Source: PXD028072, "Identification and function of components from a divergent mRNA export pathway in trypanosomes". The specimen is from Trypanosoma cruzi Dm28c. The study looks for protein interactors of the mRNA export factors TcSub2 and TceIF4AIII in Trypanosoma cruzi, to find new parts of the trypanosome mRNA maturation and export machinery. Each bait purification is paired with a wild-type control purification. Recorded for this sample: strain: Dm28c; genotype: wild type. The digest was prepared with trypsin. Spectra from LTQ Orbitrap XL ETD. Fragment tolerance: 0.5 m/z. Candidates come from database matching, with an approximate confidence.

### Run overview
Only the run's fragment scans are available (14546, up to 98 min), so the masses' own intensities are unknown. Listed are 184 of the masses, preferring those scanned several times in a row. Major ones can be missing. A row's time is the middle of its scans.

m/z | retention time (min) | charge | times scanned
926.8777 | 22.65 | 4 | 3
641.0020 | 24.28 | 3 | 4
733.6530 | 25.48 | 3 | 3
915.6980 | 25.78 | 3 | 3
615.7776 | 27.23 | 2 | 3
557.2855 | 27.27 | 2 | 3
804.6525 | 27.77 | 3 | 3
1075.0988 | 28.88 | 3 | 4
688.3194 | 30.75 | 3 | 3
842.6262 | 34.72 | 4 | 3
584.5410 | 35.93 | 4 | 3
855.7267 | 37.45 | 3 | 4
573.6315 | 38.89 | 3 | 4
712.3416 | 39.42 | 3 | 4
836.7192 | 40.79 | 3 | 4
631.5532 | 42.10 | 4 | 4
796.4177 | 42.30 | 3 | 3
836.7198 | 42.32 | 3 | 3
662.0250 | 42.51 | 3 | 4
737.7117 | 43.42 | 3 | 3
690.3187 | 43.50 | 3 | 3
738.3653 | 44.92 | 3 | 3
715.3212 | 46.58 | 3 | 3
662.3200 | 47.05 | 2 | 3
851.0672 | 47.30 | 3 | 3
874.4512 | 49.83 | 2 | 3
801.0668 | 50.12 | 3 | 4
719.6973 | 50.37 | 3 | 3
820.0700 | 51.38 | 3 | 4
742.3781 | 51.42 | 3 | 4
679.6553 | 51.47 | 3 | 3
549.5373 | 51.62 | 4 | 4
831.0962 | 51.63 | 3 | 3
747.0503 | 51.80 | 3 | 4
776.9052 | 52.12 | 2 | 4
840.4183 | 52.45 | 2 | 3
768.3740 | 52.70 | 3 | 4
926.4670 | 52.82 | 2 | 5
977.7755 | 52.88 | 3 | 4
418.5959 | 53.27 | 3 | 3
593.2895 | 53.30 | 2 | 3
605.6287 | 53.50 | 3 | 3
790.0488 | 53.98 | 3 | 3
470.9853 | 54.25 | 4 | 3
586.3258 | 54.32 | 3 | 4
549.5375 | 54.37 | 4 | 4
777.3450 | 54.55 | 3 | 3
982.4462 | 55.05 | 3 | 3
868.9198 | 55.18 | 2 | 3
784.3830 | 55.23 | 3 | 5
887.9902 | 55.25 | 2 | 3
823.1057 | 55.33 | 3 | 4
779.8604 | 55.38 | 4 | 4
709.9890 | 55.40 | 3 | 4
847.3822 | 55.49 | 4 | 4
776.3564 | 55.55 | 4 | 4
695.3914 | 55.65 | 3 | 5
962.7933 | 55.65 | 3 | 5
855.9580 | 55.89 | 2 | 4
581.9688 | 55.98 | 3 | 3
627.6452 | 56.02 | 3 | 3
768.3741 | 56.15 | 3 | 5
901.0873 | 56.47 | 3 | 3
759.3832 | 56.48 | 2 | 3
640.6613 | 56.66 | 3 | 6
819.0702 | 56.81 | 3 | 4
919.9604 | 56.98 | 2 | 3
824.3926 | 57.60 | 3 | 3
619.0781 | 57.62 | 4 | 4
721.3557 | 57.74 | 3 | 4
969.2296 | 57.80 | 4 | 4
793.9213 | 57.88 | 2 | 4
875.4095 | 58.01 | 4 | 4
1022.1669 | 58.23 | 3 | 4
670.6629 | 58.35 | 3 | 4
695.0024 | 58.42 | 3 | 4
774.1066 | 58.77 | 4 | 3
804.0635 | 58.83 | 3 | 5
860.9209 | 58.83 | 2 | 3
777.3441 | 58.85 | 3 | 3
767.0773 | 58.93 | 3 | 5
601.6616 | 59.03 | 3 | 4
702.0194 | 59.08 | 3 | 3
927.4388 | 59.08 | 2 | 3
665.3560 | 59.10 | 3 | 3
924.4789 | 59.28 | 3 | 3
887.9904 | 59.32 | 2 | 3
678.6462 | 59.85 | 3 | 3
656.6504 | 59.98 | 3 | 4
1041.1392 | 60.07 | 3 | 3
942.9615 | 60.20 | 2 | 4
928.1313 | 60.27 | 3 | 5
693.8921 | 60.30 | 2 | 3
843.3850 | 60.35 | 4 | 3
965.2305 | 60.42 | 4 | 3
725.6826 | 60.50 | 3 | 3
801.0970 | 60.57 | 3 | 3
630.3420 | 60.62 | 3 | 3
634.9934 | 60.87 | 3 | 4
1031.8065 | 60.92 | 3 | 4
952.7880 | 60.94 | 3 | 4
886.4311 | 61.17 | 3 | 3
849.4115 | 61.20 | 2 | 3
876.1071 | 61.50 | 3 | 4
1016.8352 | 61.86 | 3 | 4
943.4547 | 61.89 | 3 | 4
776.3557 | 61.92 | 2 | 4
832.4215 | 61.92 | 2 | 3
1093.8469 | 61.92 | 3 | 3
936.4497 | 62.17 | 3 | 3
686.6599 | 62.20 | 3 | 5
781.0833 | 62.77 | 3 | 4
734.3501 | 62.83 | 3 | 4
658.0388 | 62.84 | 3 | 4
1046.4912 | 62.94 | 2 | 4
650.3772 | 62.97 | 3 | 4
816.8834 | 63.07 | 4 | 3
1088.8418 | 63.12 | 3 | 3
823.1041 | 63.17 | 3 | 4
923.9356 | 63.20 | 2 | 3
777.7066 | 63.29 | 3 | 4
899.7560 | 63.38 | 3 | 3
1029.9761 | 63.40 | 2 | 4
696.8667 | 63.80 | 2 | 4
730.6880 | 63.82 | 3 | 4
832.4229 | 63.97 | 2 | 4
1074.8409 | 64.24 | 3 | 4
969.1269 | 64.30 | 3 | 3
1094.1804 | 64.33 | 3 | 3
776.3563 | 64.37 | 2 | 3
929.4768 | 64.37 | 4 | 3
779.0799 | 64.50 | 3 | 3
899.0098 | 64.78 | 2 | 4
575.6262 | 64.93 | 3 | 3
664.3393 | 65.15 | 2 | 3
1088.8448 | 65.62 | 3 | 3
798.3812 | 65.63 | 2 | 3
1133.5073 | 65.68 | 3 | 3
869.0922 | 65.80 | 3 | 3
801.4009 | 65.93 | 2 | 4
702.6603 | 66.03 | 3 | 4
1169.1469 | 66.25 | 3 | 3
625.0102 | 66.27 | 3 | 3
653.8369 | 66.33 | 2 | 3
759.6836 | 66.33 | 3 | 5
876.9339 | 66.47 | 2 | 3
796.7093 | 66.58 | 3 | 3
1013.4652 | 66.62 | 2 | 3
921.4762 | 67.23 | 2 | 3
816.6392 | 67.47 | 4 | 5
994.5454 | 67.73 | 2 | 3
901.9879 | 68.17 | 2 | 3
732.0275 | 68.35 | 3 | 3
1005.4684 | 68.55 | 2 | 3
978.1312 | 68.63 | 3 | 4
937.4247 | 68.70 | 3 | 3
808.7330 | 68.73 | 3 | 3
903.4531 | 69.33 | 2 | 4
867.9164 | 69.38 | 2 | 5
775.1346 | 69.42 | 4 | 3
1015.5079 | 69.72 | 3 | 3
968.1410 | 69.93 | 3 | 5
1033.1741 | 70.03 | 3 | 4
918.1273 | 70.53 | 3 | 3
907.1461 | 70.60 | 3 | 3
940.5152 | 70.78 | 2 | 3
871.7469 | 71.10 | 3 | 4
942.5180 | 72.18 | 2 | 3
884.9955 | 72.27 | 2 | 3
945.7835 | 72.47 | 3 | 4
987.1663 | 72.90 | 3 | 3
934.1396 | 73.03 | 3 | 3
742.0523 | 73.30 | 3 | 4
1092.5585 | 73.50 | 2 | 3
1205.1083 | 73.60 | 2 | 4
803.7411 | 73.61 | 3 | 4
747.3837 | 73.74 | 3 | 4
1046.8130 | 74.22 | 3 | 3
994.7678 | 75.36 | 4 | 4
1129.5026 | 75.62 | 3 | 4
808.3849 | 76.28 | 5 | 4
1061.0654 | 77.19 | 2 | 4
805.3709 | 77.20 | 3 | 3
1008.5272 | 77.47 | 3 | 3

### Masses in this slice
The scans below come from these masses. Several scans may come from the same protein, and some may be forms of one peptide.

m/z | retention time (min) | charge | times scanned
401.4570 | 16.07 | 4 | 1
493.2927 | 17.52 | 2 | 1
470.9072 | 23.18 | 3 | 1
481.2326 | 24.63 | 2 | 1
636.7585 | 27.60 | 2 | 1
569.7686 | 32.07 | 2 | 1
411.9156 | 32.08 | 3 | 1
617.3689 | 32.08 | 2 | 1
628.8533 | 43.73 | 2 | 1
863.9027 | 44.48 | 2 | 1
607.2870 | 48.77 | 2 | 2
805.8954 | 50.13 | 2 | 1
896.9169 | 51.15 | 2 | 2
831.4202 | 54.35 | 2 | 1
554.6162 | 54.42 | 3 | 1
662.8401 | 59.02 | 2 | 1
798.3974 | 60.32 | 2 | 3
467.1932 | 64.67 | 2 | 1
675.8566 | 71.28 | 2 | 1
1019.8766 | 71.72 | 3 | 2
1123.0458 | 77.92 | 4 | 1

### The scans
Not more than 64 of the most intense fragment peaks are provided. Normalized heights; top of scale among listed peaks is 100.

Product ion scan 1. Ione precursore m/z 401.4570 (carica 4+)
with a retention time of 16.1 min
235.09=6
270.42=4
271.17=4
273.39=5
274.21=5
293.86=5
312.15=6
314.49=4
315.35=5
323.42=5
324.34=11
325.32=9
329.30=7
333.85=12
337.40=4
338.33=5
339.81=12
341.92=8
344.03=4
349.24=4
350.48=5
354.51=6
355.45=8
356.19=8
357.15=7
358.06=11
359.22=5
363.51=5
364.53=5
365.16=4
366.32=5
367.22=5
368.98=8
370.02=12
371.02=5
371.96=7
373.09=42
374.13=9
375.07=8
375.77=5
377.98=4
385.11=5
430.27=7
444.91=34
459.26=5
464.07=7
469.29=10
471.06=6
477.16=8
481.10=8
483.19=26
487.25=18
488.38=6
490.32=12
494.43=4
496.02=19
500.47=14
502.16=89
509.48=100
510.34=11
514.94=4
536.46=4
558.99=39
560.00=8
Ion assignments: 509.48 y8(2+), 502.16 y14(3+), 373.09 y9(3+), 558.99 y9(2+), 444.91 y7(2+), 483.19 y13(3+), 487.25 b6, 358.06 b5 or b8(2+), 469.29 b6-H2O, 488.38 b6 13C, 271.17 b4
Candidates, best first:
* VGGGSEVEVNEKKDR, 99%
Protein: Chaperonin HSP60, mitochondrial (HSP60, Q95046)

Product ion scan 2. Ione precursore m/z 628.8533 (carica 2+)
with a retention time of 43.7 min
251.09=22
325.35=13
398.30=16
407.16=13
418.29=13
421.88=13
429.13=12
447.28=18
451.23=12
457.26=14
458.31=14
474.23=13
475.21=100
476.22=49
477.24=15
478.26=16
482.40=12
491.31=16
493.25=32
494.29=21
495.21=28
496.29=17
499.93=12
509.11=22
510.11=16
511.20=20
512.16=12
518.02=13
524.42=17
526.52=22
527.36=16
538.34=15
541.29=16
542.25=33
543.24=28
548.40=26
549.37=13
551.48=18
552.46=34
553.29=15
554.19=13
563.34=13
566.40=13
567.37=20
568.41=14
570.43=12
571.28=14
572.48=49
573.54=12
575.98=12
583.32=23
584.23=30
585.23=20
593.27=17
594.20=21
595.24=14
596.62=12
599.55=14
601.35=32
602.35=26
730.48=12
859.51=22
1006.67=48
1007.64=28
Ion assignments: 572.48 y10(2+), 1006.67 y9, 1007.64 y9 13C, 251.09 b2, 509.11 b4-H2O, 859.51 y8, 398.30 b3, 730.48 y7
Candidates, best first:
* LHFEQLIGTAK, 98%
Protein: Regulatory subunit of protein kinase a-like protein (TCDM_02777, V5DLV2)

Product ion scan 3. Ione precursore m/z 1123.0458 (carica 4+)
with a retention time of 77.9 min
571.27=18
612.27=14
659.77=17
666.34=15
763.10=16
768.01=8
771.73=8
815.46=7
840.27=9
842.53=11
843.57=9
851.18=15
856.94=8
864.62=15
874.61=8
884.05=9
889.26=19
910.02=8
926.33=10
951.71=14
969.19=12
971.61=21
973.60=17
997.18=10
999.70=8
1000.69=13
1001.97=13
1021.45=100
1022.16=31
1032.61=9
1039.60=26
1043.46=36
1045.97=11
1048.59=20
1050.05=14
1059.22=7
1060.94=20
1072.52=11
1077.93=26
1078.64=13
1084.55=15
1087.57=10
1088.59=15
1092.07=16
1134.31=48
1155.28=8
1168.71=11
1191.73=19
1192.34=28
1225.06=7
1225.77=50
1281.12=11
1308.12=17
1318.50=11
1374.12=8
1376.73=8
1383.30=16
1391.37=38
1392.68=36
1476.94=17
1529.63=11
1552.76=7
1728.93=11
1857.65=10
Ion assignments: none made
Candidates, best first: no confident match

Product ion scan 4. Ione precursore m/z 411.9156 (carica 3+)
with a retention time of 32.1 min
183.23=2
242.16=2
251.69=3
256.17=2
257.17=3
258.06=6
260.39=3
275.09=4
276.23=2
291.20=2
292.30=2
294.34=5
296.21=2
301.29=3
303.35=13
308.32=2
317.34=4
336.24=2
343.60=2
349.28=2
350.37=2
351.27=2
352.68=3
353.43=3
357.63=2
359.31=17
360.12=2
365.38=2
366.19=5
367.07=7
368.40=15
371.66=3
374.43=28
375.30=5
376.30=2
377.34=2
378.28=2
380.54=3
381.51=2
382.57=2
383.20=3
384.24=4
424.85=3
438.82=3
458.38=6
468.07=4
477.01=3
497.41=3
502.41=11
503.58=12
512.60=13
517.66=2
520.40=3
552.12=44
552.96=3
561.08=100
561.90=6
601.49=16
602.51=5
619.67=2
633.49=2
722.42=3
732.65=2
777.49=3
Ion assignments: 561.08 y11(2+), 552.12 y11-H2O(2+), 374.43 y11(3+), 601.49 y6, 368.40 y11-H2O(3+), 512.60 y10(2+), 503.58 y10-H2O(2+), 502.41 y5, 602.51 y6 13C, 520.40 b5, 732.65 b7, 633.49 b6
Candidates, best first:
* LPAHTIVLNAGK, 98%
Protein: Chaperonin HSP60, mitochondrial (HSP60, Q95046)

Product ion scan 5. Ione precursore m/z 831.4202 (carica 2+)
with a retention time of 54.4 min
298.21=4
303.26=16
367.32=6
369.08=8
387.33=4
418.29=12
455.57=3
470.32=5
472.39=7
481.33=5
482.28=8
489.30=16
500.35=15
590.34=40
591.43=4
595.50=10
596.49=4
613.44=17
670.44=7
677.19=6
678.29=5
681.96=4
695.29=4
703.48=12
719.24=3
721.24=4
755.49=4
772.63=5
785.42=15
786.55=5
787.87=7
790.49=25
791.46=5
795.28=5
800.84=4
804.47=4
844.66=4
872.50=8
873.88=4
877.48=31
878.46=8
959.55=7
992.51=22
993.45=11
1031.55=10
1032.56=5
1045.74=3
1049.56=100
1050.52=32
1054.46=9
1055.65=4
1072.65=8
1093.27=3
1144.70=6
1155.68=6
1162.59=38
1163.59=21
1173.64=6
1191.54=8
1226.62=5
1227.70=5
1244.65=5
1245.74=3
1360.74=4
Ion assignments: 1049.56 y10, 590.34 y5, 1162.59 y11, 1050.52 y10 13C, 877.48 y8, 790.49 y7, 992.51 y9, 1163.59 y11 13C, 613.44 b6, 489.30 y4, 303.26 y2, 785.42 b8, 500.35 b5, 418.29 y3, 703.48 y6, 993.45 y9 13C, 595.50 b6-H2O, 1031.55 y10-H2O, 482.28 b5-H2O, 872.50 b9, 878.46 y8 13C, 1072.65 b11, 670.44 b7, 959.55 b10, 472.39 a5, 1155.68 b12-H2O, 1144.70 y11-H2O, 1173.64 b12, 1226.62 b13-H2O, 1244.65 b13, 786.55 b8 13C, 791.46 y7 13C, 591.43 y5 13C, 596.49 b6-H2O 13C, 681.96 y13(2+), 387.33 b4, 1245.74 b13 13C
Candidates, best first:
* ALDSLLGDSSLTADQR, 99%
Protein: Chaperonin HSP60, mitochondrial (HSP60, Q95046)

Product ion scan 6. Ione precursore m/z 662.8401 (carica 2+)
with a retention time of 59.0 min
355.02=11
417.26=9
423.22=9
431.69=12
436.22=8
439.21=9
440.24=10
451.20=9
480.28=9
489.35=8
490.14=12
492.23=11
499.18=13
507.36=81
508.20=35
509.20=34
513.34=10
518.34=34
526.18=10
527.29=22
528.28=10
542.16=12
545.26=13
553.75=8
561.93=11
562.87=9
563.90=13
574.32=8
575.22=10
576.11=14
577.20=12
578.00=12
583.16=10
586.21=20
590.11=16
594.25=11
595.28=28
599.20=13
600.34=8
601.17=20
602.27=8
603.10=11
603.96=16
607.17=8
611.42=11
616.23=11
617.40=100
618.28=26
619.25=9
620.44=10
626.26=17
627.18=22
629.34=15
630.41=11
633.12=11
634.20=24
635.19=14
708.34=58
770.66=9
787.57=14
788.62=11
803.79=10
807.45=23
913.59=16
Ion assignments: 617.40 y5, 507.36 y9(2+), 708.34 b7, 518.34 y4, 595.28 b6, 618.28 y5 13C, 807.45 b8, 787.57 y7, 417.26 y3, 607.17 y11(2+)
Candidates, best first:
* (-17.03)-QAEPEGLVTELR, 99%
Protein: Putative plectin (C3747_7g323, A0A2V2XIC8)

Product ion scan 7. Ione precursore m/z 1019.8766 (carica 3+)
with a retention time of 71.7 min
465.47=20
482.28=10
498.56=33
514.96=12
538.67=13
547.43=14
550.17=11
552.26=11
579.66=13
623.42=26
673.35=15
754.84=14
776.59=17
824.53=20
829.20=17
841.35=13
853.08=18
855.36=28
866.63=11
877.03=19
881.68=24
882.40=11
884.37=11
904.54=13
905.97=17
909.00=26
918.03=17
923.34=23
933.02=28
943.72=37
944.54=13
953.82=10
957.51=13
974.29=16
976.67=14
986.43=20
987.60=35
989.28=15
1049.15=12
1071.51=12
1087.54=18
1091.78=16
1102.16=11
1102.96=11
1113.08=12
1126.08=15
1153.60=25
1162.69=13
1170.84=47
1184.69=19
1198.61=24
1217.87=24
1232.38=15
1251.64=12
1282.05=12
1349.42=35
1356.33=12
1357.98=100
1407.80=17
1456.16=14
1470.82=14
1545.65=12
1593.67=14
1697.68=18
Ion assignments: none made
Candidates, best first: no reliable match

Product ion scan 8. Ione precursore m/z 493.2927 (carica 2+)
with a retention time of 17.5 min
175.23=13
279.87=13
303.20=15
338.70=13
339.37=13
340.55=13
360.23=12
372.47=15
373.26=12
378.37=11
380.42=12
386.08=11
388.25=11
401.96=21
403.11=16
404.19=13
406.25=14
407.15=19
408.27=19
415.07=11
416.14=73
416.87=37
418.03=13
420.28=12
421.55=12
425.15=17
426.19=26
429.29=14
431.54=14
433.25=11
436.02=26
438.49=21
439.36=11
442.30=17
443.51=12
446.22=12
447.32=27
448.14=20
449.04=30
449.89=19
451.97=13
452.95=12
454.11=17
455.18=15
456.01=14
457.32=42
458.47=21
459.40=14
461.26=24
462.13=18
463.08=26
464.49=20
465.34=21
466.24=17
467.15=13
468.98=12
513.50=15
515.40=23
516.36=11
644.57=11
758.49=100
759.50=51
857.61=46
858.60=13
Ion assignments: 758.49 y6, 416.14 y3, 759.50 y6 13C, 857.61 y7, 515.40 y4, 303.20 y2, 175.23 y1, 858.60 y7 13C, 644.57 y5
Candidates, best first:
* KVNEVIQR, 99%
Protein: Regulatory subunit of protein kinase a-like protein (TCDM_02777, V5DLV2)

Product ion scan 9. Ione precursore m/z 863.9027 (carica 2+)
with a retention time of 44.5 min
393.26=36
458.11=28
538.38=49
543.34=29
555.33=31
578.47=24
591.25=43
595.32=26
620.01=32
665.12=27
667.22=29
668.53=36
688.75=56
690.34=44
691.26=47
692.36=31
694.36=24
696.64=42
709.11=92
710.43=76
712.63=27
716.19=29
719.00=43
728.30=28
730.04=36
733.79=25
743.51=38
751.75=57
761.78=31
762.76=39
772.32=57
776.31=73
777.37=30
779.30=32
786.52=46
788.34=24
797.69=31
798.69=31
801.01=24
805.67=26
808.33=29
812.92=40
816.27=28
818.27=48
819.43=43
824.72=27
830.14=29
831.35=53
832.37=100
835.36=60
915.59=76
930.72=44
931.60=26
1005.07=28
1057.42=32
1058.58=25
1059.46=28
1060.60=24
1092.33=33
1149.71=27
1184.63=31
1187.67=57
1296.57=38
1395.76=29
Ion assignments: 690.34 y6, 1296.57 y11, 1184.63 b10, 543.34 y5, 1395.76 y12, 1149.71 y10, 578.47 b5, 788.34 y7-NH3
Candidates, best first:
* LAM(+15.99)VM(+15.99)NTEDFPEGIK, 99%
Protein: Regulatory subunit of protein kinase a-like protein (TCDM_02777, V5DLV2)

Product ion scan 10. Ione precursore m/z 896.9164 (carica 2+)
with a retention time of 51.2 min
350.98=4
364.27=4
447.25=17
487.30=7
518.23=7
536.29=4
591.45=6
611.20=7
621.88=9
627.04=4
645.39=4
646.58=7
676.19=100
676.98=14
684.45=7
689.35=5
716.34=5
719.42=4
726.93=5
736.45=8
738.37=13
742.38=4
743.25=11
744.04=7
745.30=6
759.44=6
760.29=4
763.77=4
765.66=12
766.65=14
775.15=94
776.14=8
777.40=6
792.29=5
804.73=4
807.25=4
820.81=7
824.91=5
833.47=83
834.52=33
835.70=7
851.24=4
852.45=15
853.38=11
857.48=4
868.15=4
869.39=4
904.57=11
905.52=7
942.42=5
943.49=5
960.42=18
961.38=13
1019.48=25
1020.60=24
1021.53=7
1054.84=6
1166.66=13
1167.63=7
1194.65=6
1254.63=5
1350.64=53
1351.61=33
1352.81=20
Ion assignments: 676.19 y12(2+), 775.15 y14(2+), 833.47 y7, 1350.64 y12, 1351.61 y12 13C, 834.52 y7 13C, 1019.48 y9, 960.42 b9, 1166.66 y10, 961.38 b9 13C, 904.57 y8, 736.45 y6, 1167.63 y10 13C, 905.52 y8 13C, 942.42 b9-H2O, 719.42 y6-NH3
Candidates, best first:
* EDPTPSFDAPPEYLSK, 90%
Protein: Regulatory subunit of protein kinase a-like protein (TCDM_02777, V5DLV2)

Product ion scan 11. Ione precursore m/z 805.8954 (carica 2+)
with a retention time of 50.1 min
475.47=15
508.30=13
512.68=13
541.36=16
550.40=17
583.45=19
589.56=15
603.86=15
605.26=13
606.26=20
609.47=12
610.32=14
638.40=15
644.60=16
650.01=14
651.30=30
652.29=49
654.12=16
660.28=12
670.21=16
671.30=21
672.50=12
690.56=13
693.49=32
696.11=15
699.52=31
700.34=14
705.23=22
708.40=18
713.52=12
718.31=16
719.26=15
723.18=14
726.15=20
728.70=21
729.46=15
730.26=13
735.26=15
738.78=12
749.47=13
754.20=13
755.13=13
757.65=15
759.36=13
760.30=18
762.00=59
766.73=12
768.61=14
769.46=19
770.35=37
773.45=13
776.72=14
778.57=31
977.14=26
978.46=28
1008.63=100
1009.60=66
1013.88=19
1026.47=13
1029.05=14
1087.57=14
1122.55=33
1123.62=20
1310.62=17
Ion assignments: 1008.63 y10, 1009.60 y10 13C, 770.35 y16(2+), 1122.55 y11, 693.49 y7, 699.52 y14(2+), 1123.62 y11 13C, 606.26 y6, 1310.62 y13, 475.47 y5
Candidates, best first:
* AAASSTNPFASMGALSK, 99%
Protein: Putative plectin (C3747_7g323, A0A2V2XIC8)

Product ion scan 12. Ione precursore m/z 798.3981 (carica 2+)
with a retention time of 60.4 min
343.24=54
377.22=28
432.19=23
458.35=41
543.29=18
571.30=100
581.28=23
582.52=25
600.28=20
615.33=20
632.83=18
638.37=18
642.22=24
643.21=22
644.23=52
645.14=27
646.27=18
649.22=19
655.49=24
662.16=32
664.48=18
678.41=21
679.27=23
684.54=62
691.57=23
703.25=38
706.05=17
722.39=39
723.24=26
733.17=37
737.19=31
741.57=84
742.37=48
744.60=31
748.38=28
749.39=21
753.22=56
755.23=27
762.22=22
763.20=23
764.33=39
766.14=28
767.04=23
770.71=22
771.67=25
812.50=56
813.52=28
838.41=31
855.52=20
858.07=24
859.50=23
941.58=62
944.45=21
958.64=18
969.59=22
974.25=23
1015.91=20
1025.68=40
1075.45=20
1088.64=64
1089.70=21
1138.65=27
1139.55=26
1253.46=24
Ion assignments: 571.30 y5, 741.57 y7, 1088.64 y10, 684.54 y6, 941.58 y9, 812.50 y8, 343.24 y3, 742.37 y7 13C, 458.35 y4, 1025.68 b9, 838.41 b7-NH3, 813.52 y8 13C, 377.22 b3, 1138.65 b10, 655.49 b5, 1089.70 y10 13C, 855.52 b7, 638.37 b5-NH3
Candidates, best first:
* YVNMFEAGIIDPAR, 99%
Protein: Chaperonin HSP60, mitochondrial (HSP60, Q95046)

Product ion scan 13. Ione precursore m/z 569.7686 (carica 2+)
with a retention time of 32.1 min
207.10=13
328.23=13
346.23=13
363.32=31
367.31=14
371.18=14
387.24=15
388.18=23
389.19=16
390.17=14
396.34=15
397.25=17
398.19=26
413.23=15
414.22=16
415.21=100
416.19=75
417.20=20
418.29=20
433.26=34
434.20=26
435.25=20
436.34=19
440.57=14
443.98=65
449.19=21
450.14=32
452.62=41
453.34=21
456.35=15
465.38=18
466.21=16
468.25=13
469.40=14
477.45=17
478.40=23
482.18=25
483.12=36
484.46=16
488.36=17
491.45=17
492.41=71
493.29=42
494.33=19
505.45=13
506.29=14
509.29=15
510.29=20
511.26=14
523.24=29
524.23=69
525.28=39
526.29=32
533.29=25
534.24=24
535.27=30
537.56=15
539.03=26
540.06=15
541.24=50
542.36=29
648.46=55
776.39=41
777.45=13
Ion assignments: 492.41 y4, 648.46 y6, 776.39 y7 or b7, 363.32 y3 or b3, 491.45 b4, 346.23 b3-NH3 or y3-NH3
Candidates, best first:
* SFQQGVEGMR, 98%
Protein: Aminopeptidase (TCDM_08696, V5D7P4)

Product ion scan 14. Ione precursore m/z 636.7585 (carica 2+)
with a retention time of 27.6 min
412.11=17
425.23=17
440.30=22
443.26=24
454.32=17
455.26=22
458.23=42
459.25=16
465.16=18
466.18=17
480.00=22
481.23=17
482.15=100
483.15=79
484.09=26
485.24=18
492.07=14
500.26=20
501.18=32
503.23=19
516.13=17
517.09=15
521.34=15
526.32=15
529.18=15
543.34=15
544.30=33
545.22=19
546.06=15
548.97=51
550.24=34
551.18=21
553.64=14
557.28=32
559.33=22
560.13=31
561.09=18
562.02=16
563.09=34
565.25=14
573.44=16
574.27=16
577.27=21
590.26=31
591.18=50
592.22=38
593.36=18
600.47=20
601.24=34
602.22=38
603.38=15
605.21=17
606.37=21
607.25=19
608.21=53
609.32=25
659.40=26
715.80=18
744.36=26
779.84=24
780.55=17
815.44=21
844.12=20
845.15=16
Ion assignments: 458.23 b4, 544.30 y4, 744.36 y6, 443.26 y3, 815.44 y7, 425.23 y3-H2O, 459.25 b4 13C, 529.18 b5
Candidates, best first:
* (-17.03)-QC(+57.02)ADAEATMHR, 90%
Protein: Putative plectin (C3747_7g323, A0A2V2XIC8)

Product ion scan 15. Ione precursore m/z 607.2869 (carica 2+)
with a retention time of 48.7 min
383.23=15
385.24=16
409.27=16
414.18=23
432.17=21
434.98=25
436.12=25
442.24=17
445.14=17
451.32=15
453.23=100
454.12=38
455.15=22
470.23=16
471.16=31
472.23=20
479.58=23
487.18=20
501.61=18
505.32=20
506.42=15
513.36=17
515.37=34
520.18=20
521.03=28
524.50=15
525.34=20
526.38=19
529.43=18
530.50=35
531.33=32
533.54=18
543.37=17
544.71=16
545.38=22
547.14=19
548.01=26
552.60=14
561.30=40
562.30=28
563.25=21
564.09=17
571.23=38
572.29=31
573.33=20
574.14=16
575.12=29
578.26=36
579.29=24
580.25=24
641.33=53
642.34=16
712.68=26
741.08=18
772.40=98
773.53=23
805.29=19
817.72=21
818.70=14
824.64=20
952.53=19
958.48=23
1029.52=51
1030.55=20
Ion assignments: 772.40 y6, 641.33 y5, 1029.52 y8, 515.37 y8(2+), 958.48 y7, 773.53 y6 13C, 1030.55 y8 13C, 442.24 b4, 642.34 y5 13C
Candidates, best first:
* AIAWMDSYTR, 98%
Protein: Fatty acid elongase 3 (ELO3, Q4DHY3)

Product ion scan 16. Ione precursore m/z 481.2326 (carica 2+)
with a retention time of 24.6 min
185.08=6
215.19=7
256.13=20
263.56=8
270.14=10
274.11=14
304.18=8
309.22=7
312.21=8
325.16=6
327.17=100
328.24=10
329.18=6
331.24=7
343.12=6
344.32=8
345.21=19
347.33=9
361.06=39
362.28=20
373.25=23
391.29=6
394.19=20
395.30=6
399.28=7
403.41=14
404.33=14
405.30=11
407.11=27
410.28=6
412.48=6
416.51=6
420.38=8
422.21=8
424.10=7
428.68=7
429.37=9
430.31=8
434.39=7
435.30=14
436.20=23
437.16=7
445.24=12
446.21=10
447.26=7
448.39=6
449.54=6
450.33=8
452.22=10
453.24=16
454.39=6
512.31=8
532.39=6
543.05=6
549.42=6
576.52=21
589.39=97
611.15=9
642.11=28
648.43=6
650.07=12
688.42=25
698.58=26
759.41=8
Ion assignments: 589.39 y5, 688.42 y6, 373.25 b4, 256.13 b3-H2O, 274.11 b3, 403.41 y3, 759.41 y7, 304.18 y2, 185.08 b2-H2O, 532.39 y4
Candidates, best first:
* DSAVGEVER, 99%
Protein: Putative plectin (C3747_7g323, A0A2V2XIC8)

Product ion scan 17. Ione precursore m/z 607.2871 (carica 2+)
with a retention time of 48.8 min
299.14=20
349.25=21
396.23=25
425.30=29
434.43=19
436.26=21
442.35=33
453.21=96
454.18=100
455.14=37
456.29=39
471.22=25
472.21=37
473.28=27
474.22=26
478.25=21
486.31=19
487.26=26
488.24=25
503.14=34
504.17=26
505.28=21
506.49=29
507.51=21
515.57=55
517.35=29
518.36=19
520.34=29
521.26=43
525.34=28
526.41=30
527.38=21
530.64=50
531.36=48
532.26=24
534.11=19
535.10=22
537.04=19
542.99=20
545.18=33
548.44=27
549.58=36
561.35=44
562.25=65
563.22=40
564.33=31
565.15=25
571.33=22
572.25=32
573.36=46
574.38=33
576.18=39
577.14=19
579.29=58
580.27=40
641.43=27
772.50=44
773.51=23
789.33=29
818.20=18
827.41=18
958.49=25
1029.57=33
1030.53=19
The same precursor as scan 15 and at about the same time. The peaks in common include that scan's b4, y5, y6, y7, y8 and y8(2+).
Ion assignments: 515.57 y8(2+), 573.36 b5, 772.50 y6, 442.35 b4, 1029.57 y8, 526.41 y4, 641.43 y5, 958.49 y7, 773.51 y6 13C, 1030.53 y8 13C
Candidates, best first:
* AIAWMDSYTR, 90%
Protein: Fatty acid elongase 3 (ELO3, Q4DHY3)

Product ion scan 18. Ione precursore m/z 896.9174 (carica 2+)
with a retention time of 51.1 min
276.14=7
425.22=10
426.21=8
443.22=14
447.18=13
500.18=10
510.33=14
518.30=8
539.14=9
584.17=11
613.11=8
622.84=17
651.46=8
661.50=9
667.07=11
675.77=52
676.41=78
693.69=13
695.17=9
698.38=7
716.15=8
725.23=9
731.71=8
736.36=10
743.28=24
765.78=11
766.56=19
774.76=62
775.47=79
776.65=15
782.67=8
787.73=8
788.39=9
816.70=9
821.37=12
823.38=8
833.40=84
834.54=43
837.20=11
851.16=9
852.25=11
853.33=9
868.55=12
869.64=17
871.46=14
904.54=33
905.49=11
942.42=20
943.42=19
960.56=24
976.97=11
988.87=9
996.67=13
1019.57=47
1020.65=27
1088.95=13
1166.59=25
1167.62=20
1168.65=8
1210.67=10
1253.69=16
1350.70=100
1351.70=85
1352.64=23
Same precursor as scan 10 and at about the same time. Shared peaks include that scan's y6, y7, y8, y9, y10, y12, y12(2+) and y14(2+).
Ion assignments: 1350.70 y12, 1351.70 y12 13C, 833.40 y7, 774.76 y14(2+), 675.77 y12(2+), 1019.57 y9, 834.54 y7 13C, 904.54 y8, 1020.65 y9 13C, 1166.59 y10, 960.56 b9, 1167.62 y10 13C, 942.42 b9-H2O, 1253.69 y11, 443.22 b4, 510.33 y4, 871.46 b8-H2O, 905.49 y8 13C, 736.36 y6, 425.22 b4-H2O
Candidates, best first:
* EDPTPSFDAPPEYLSK, 99%
Protein: Regulatory subunit of protein kinase a-like protein (TCDM_02777, V5DLV2)

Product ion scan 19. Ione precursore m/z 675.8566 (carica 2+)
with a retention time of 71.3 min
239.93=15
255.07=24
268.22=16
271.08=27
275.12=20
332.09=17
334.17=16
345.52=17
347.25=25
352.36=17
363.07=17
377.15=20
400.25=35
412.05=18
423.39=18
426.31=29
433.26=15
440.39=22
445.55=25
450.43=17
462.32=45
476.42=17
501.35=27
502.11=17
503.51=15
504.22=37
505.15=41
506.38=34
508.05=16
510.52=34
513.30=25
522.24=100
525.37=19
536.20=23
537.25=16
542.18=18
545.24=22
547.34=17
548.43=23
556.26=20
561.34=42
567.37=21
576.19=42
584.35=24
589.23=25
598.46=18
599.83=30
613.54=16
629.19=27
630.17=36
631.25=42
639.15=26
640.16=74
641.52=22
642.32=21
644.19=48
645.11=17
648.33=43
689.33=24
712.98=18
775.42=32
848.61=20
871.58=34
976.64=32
Ion assignments: 462.32 y4, 576.19 b5, 561.34 y5, 510.52 y9(2+), 775.42 y7, 976.64 b9, 689.33 b6, 412.05 b4-NH3, 332.09 b3
Candidates, best first:
* (-17.03)-QGYPFLTVSSLR, 95%
Protein: Aminopeptidase (TCDM_08696, V5D7P4)

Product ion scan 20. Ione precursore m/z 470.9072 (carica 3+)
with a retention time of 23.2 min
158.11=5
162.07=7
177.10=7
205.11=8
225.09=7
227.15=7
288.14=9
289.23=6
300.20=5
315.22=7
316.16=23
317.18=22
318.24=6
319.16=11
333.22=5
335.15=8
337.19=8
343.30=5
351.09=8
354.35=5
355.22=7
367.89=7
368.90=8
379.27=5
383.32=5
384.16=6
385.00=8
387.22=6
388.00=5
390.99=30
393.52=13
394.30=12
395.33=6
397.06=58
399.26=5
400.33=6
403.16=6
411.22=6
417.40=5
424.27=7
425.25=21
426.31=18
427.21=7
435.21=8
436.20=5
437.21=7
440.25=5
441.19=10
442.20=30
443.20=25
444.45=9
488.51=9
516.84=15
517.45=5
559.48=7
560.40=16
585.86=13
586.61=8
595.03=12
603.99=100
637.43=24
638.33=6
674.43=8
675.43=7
Ion assignments: none made
Candidates, best first: no confident match

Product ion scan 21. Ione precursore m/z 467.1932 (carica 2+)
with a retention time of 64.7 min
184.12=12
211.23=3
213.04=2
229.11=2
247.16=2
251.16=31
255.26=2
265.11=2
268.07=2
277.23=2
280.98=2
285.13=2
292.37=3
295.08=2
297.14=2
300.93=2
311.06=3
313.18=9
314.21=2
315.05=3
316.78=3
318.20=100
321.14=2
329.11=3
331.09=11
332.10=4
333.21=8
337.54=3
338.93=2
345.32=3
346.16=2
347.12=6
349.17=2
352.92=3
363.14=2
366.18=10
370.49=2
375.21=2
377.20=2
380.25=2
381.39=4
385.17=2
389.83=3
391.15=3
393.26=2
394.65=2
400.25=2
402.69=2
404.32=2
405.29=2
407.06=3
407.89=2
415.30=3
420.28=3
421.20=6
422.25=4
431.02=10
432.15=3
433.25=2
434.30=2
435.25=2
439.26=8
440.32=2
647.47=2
Ion assignments: none made
Candidates, best first: not identified

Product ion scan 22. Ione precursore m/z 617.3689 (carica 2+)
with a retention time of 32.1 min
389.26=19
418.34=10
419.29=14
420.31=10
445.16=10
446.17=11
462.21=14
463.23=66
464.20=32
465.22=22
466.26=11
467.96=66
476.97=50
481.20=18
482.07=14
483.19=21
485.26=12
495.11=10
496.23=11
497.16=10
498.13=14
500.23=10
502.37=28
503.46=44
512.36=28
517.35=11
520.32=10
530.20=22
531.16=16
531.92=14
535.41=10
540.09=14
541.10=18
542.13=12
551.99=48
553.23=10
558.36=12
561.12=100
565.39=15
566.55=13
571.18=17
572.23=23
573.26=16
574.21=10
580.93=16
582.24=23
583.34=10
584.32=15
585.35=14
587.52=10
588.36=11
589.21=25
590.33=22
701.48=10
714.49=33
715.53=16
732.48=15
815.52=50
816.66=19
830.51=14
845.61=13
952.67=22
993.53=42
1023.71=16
The same neutral mass as scan 4, at another charge and at about the same time. The peaks in common include that scan's b5, b7, y5, y10(2+) and y11(2+).
Ion assignments: 561.12 y11(2+), 815.52 y8, 476.97 y9(2+), 714.49 y7, 502.37 y5, 512.36 y10(2+), 952.67 y9, 816.66 y8 13C, 389.26 y4, 1023.71 y10, 715.53 y7 13C, 732.48 b7, 419.29 b4, 845.61 b8, 520.32 b5
Candidates, best first:
* LPAHTIVLNAGK, 99%
Protein: Chaperonin HSP60, mitochondrial (HSP60, Q95046)

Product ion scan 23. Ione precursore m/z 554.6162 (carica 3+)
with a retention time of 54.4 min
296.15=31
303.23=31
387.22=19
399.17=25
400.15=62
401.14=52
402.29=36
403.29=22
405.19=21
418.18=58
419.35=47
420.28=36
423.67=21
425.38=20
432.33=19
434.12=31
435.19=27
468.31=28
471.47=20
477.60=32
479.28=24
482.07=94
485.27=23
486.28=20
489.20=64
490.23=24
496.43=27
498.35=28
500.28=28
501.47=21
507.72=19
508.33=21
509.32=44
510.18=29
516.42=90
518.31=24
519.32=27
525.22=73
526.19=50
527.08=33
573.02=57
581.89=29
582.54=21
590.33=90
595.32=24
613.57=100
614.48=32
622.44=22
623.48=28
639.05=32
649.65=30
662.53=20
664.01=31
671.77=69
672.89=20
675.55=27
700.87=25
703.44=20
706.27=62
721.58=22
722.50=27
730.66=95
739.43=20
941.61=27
Same neutral mass as scan 5, at another charge and at about the same time. Shared peaks include scan 5's b4, b5, y2, y3, y4, y5 and y6.
Ion assignments: 590.33 y5, 525.22 y10(2+), 489.20 y4, 418.18 y3, 303.23 y2, 581.89 y11(2+), 500.28 b5, 595.32 b6-H2O, 490.23 y4 13C, 703.44 y6, 739.43 y14(2+), 387.22 b4
Candidates, best first:
* ALDSLLGDSSLTADQR, 99%
Protein: Chaperonin HSP60, mitochondrial (HSP60, Q95046)

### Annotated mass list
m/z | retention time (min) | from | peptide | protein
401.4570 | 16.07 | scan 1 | VGGGSEVEVNEKKDR | HSP60
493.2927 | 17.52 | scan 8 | KVNEVIQR | Regulatory subunit of protein kinase a-like protein (V5DLV2)
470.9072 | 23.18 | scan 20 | not assigned | -
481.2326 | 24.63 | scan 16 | DSAVGEVER | Putative plectin (A0A2V2XIC8)
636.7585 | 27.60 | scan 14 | (-17.03)-QC(+57.02)ADAEATMHR | Putative plectin (A0A2V2XIC8)
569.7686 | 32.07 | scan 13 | SFQQGVEGMR | Aminopeptidase (V5D7P4)
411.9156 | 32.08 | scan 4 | LPAHTIVLNAGK | HSP60
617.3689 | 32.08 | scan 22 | LPAHTIVLNAGK | HSP60
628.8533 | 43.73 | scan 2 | LHFEQLIGTAK | Regulatory subunit of protein kinase a-like protein (V5DLV2)
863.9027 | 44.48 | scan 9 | LAM(+15.99)VM(+15.99)NTEDFPEGIK | Regulatory subunit of protein kinase a-like protein (V5DLV2)
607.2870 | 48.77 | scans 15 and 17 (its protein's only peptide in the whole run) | AIAWMDSYTR | ELO3 (rests on one peptide)
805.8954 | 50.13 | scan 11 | AAASSTNPFASMGALSK | Putative plectin (A0A2V2XIC8)
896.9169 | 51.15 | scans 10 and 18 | EDPTPSFDAPPEYLSK | Regulatory subunit of protein kinase a-like protein (V5DLV2)
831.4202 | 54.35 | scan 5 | ALDSLLGDSSLTADQR | HSP60
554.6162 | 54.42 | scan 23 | ALDSLLGDSSLTADQR | HSP60
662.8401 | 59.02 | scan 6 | (-17.03)-QAEPEGLVTELR | Putative plectin (A0A2V2XIC8)
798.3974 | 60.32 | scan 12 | YVNMFEAGIIDPAR | HSP60
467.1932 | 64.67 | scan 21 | not assigned | -
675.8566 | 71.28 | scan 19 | (-17.03)-QGYPFLTVSSLR | Aminopeptidase (V5D7P4)
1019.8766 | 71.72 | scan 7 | not assigned | -
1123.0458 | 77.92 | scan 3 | not assigned | -

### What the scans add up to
- Scans 1, 4, 5, 12, 22 and 23: 4 peptides of Chaperonin HSP60, mitochondrial (HSP60, Q95046). These scans cover residues 391-405, 435-450, 462-473 and 499-512 of its 562 residues.
- Scans 2, 8, 9, 10 and 18: 4 peptides of Regulatory subunit of protein kinase a-like protein (TCDM_02777, V5DLV2). These scans cover residues 84-91, 289-303, 498-508 and 536-551 of its 558 residues.
- Scans 6, 11, 14 and 16: 4 peptides of Putative plectin (C3747_7g323, A0A2V2XIC8). These scans cover residues 26-37, 55-63, 67-77 and 133-149 of its 5667 residues.
- Scans 13 and 19: 2 peptides of Aminopeptidase (TCDM_08696, V5D7P4). These scans cover residues 463-474 and 839-848 of its 870 residues.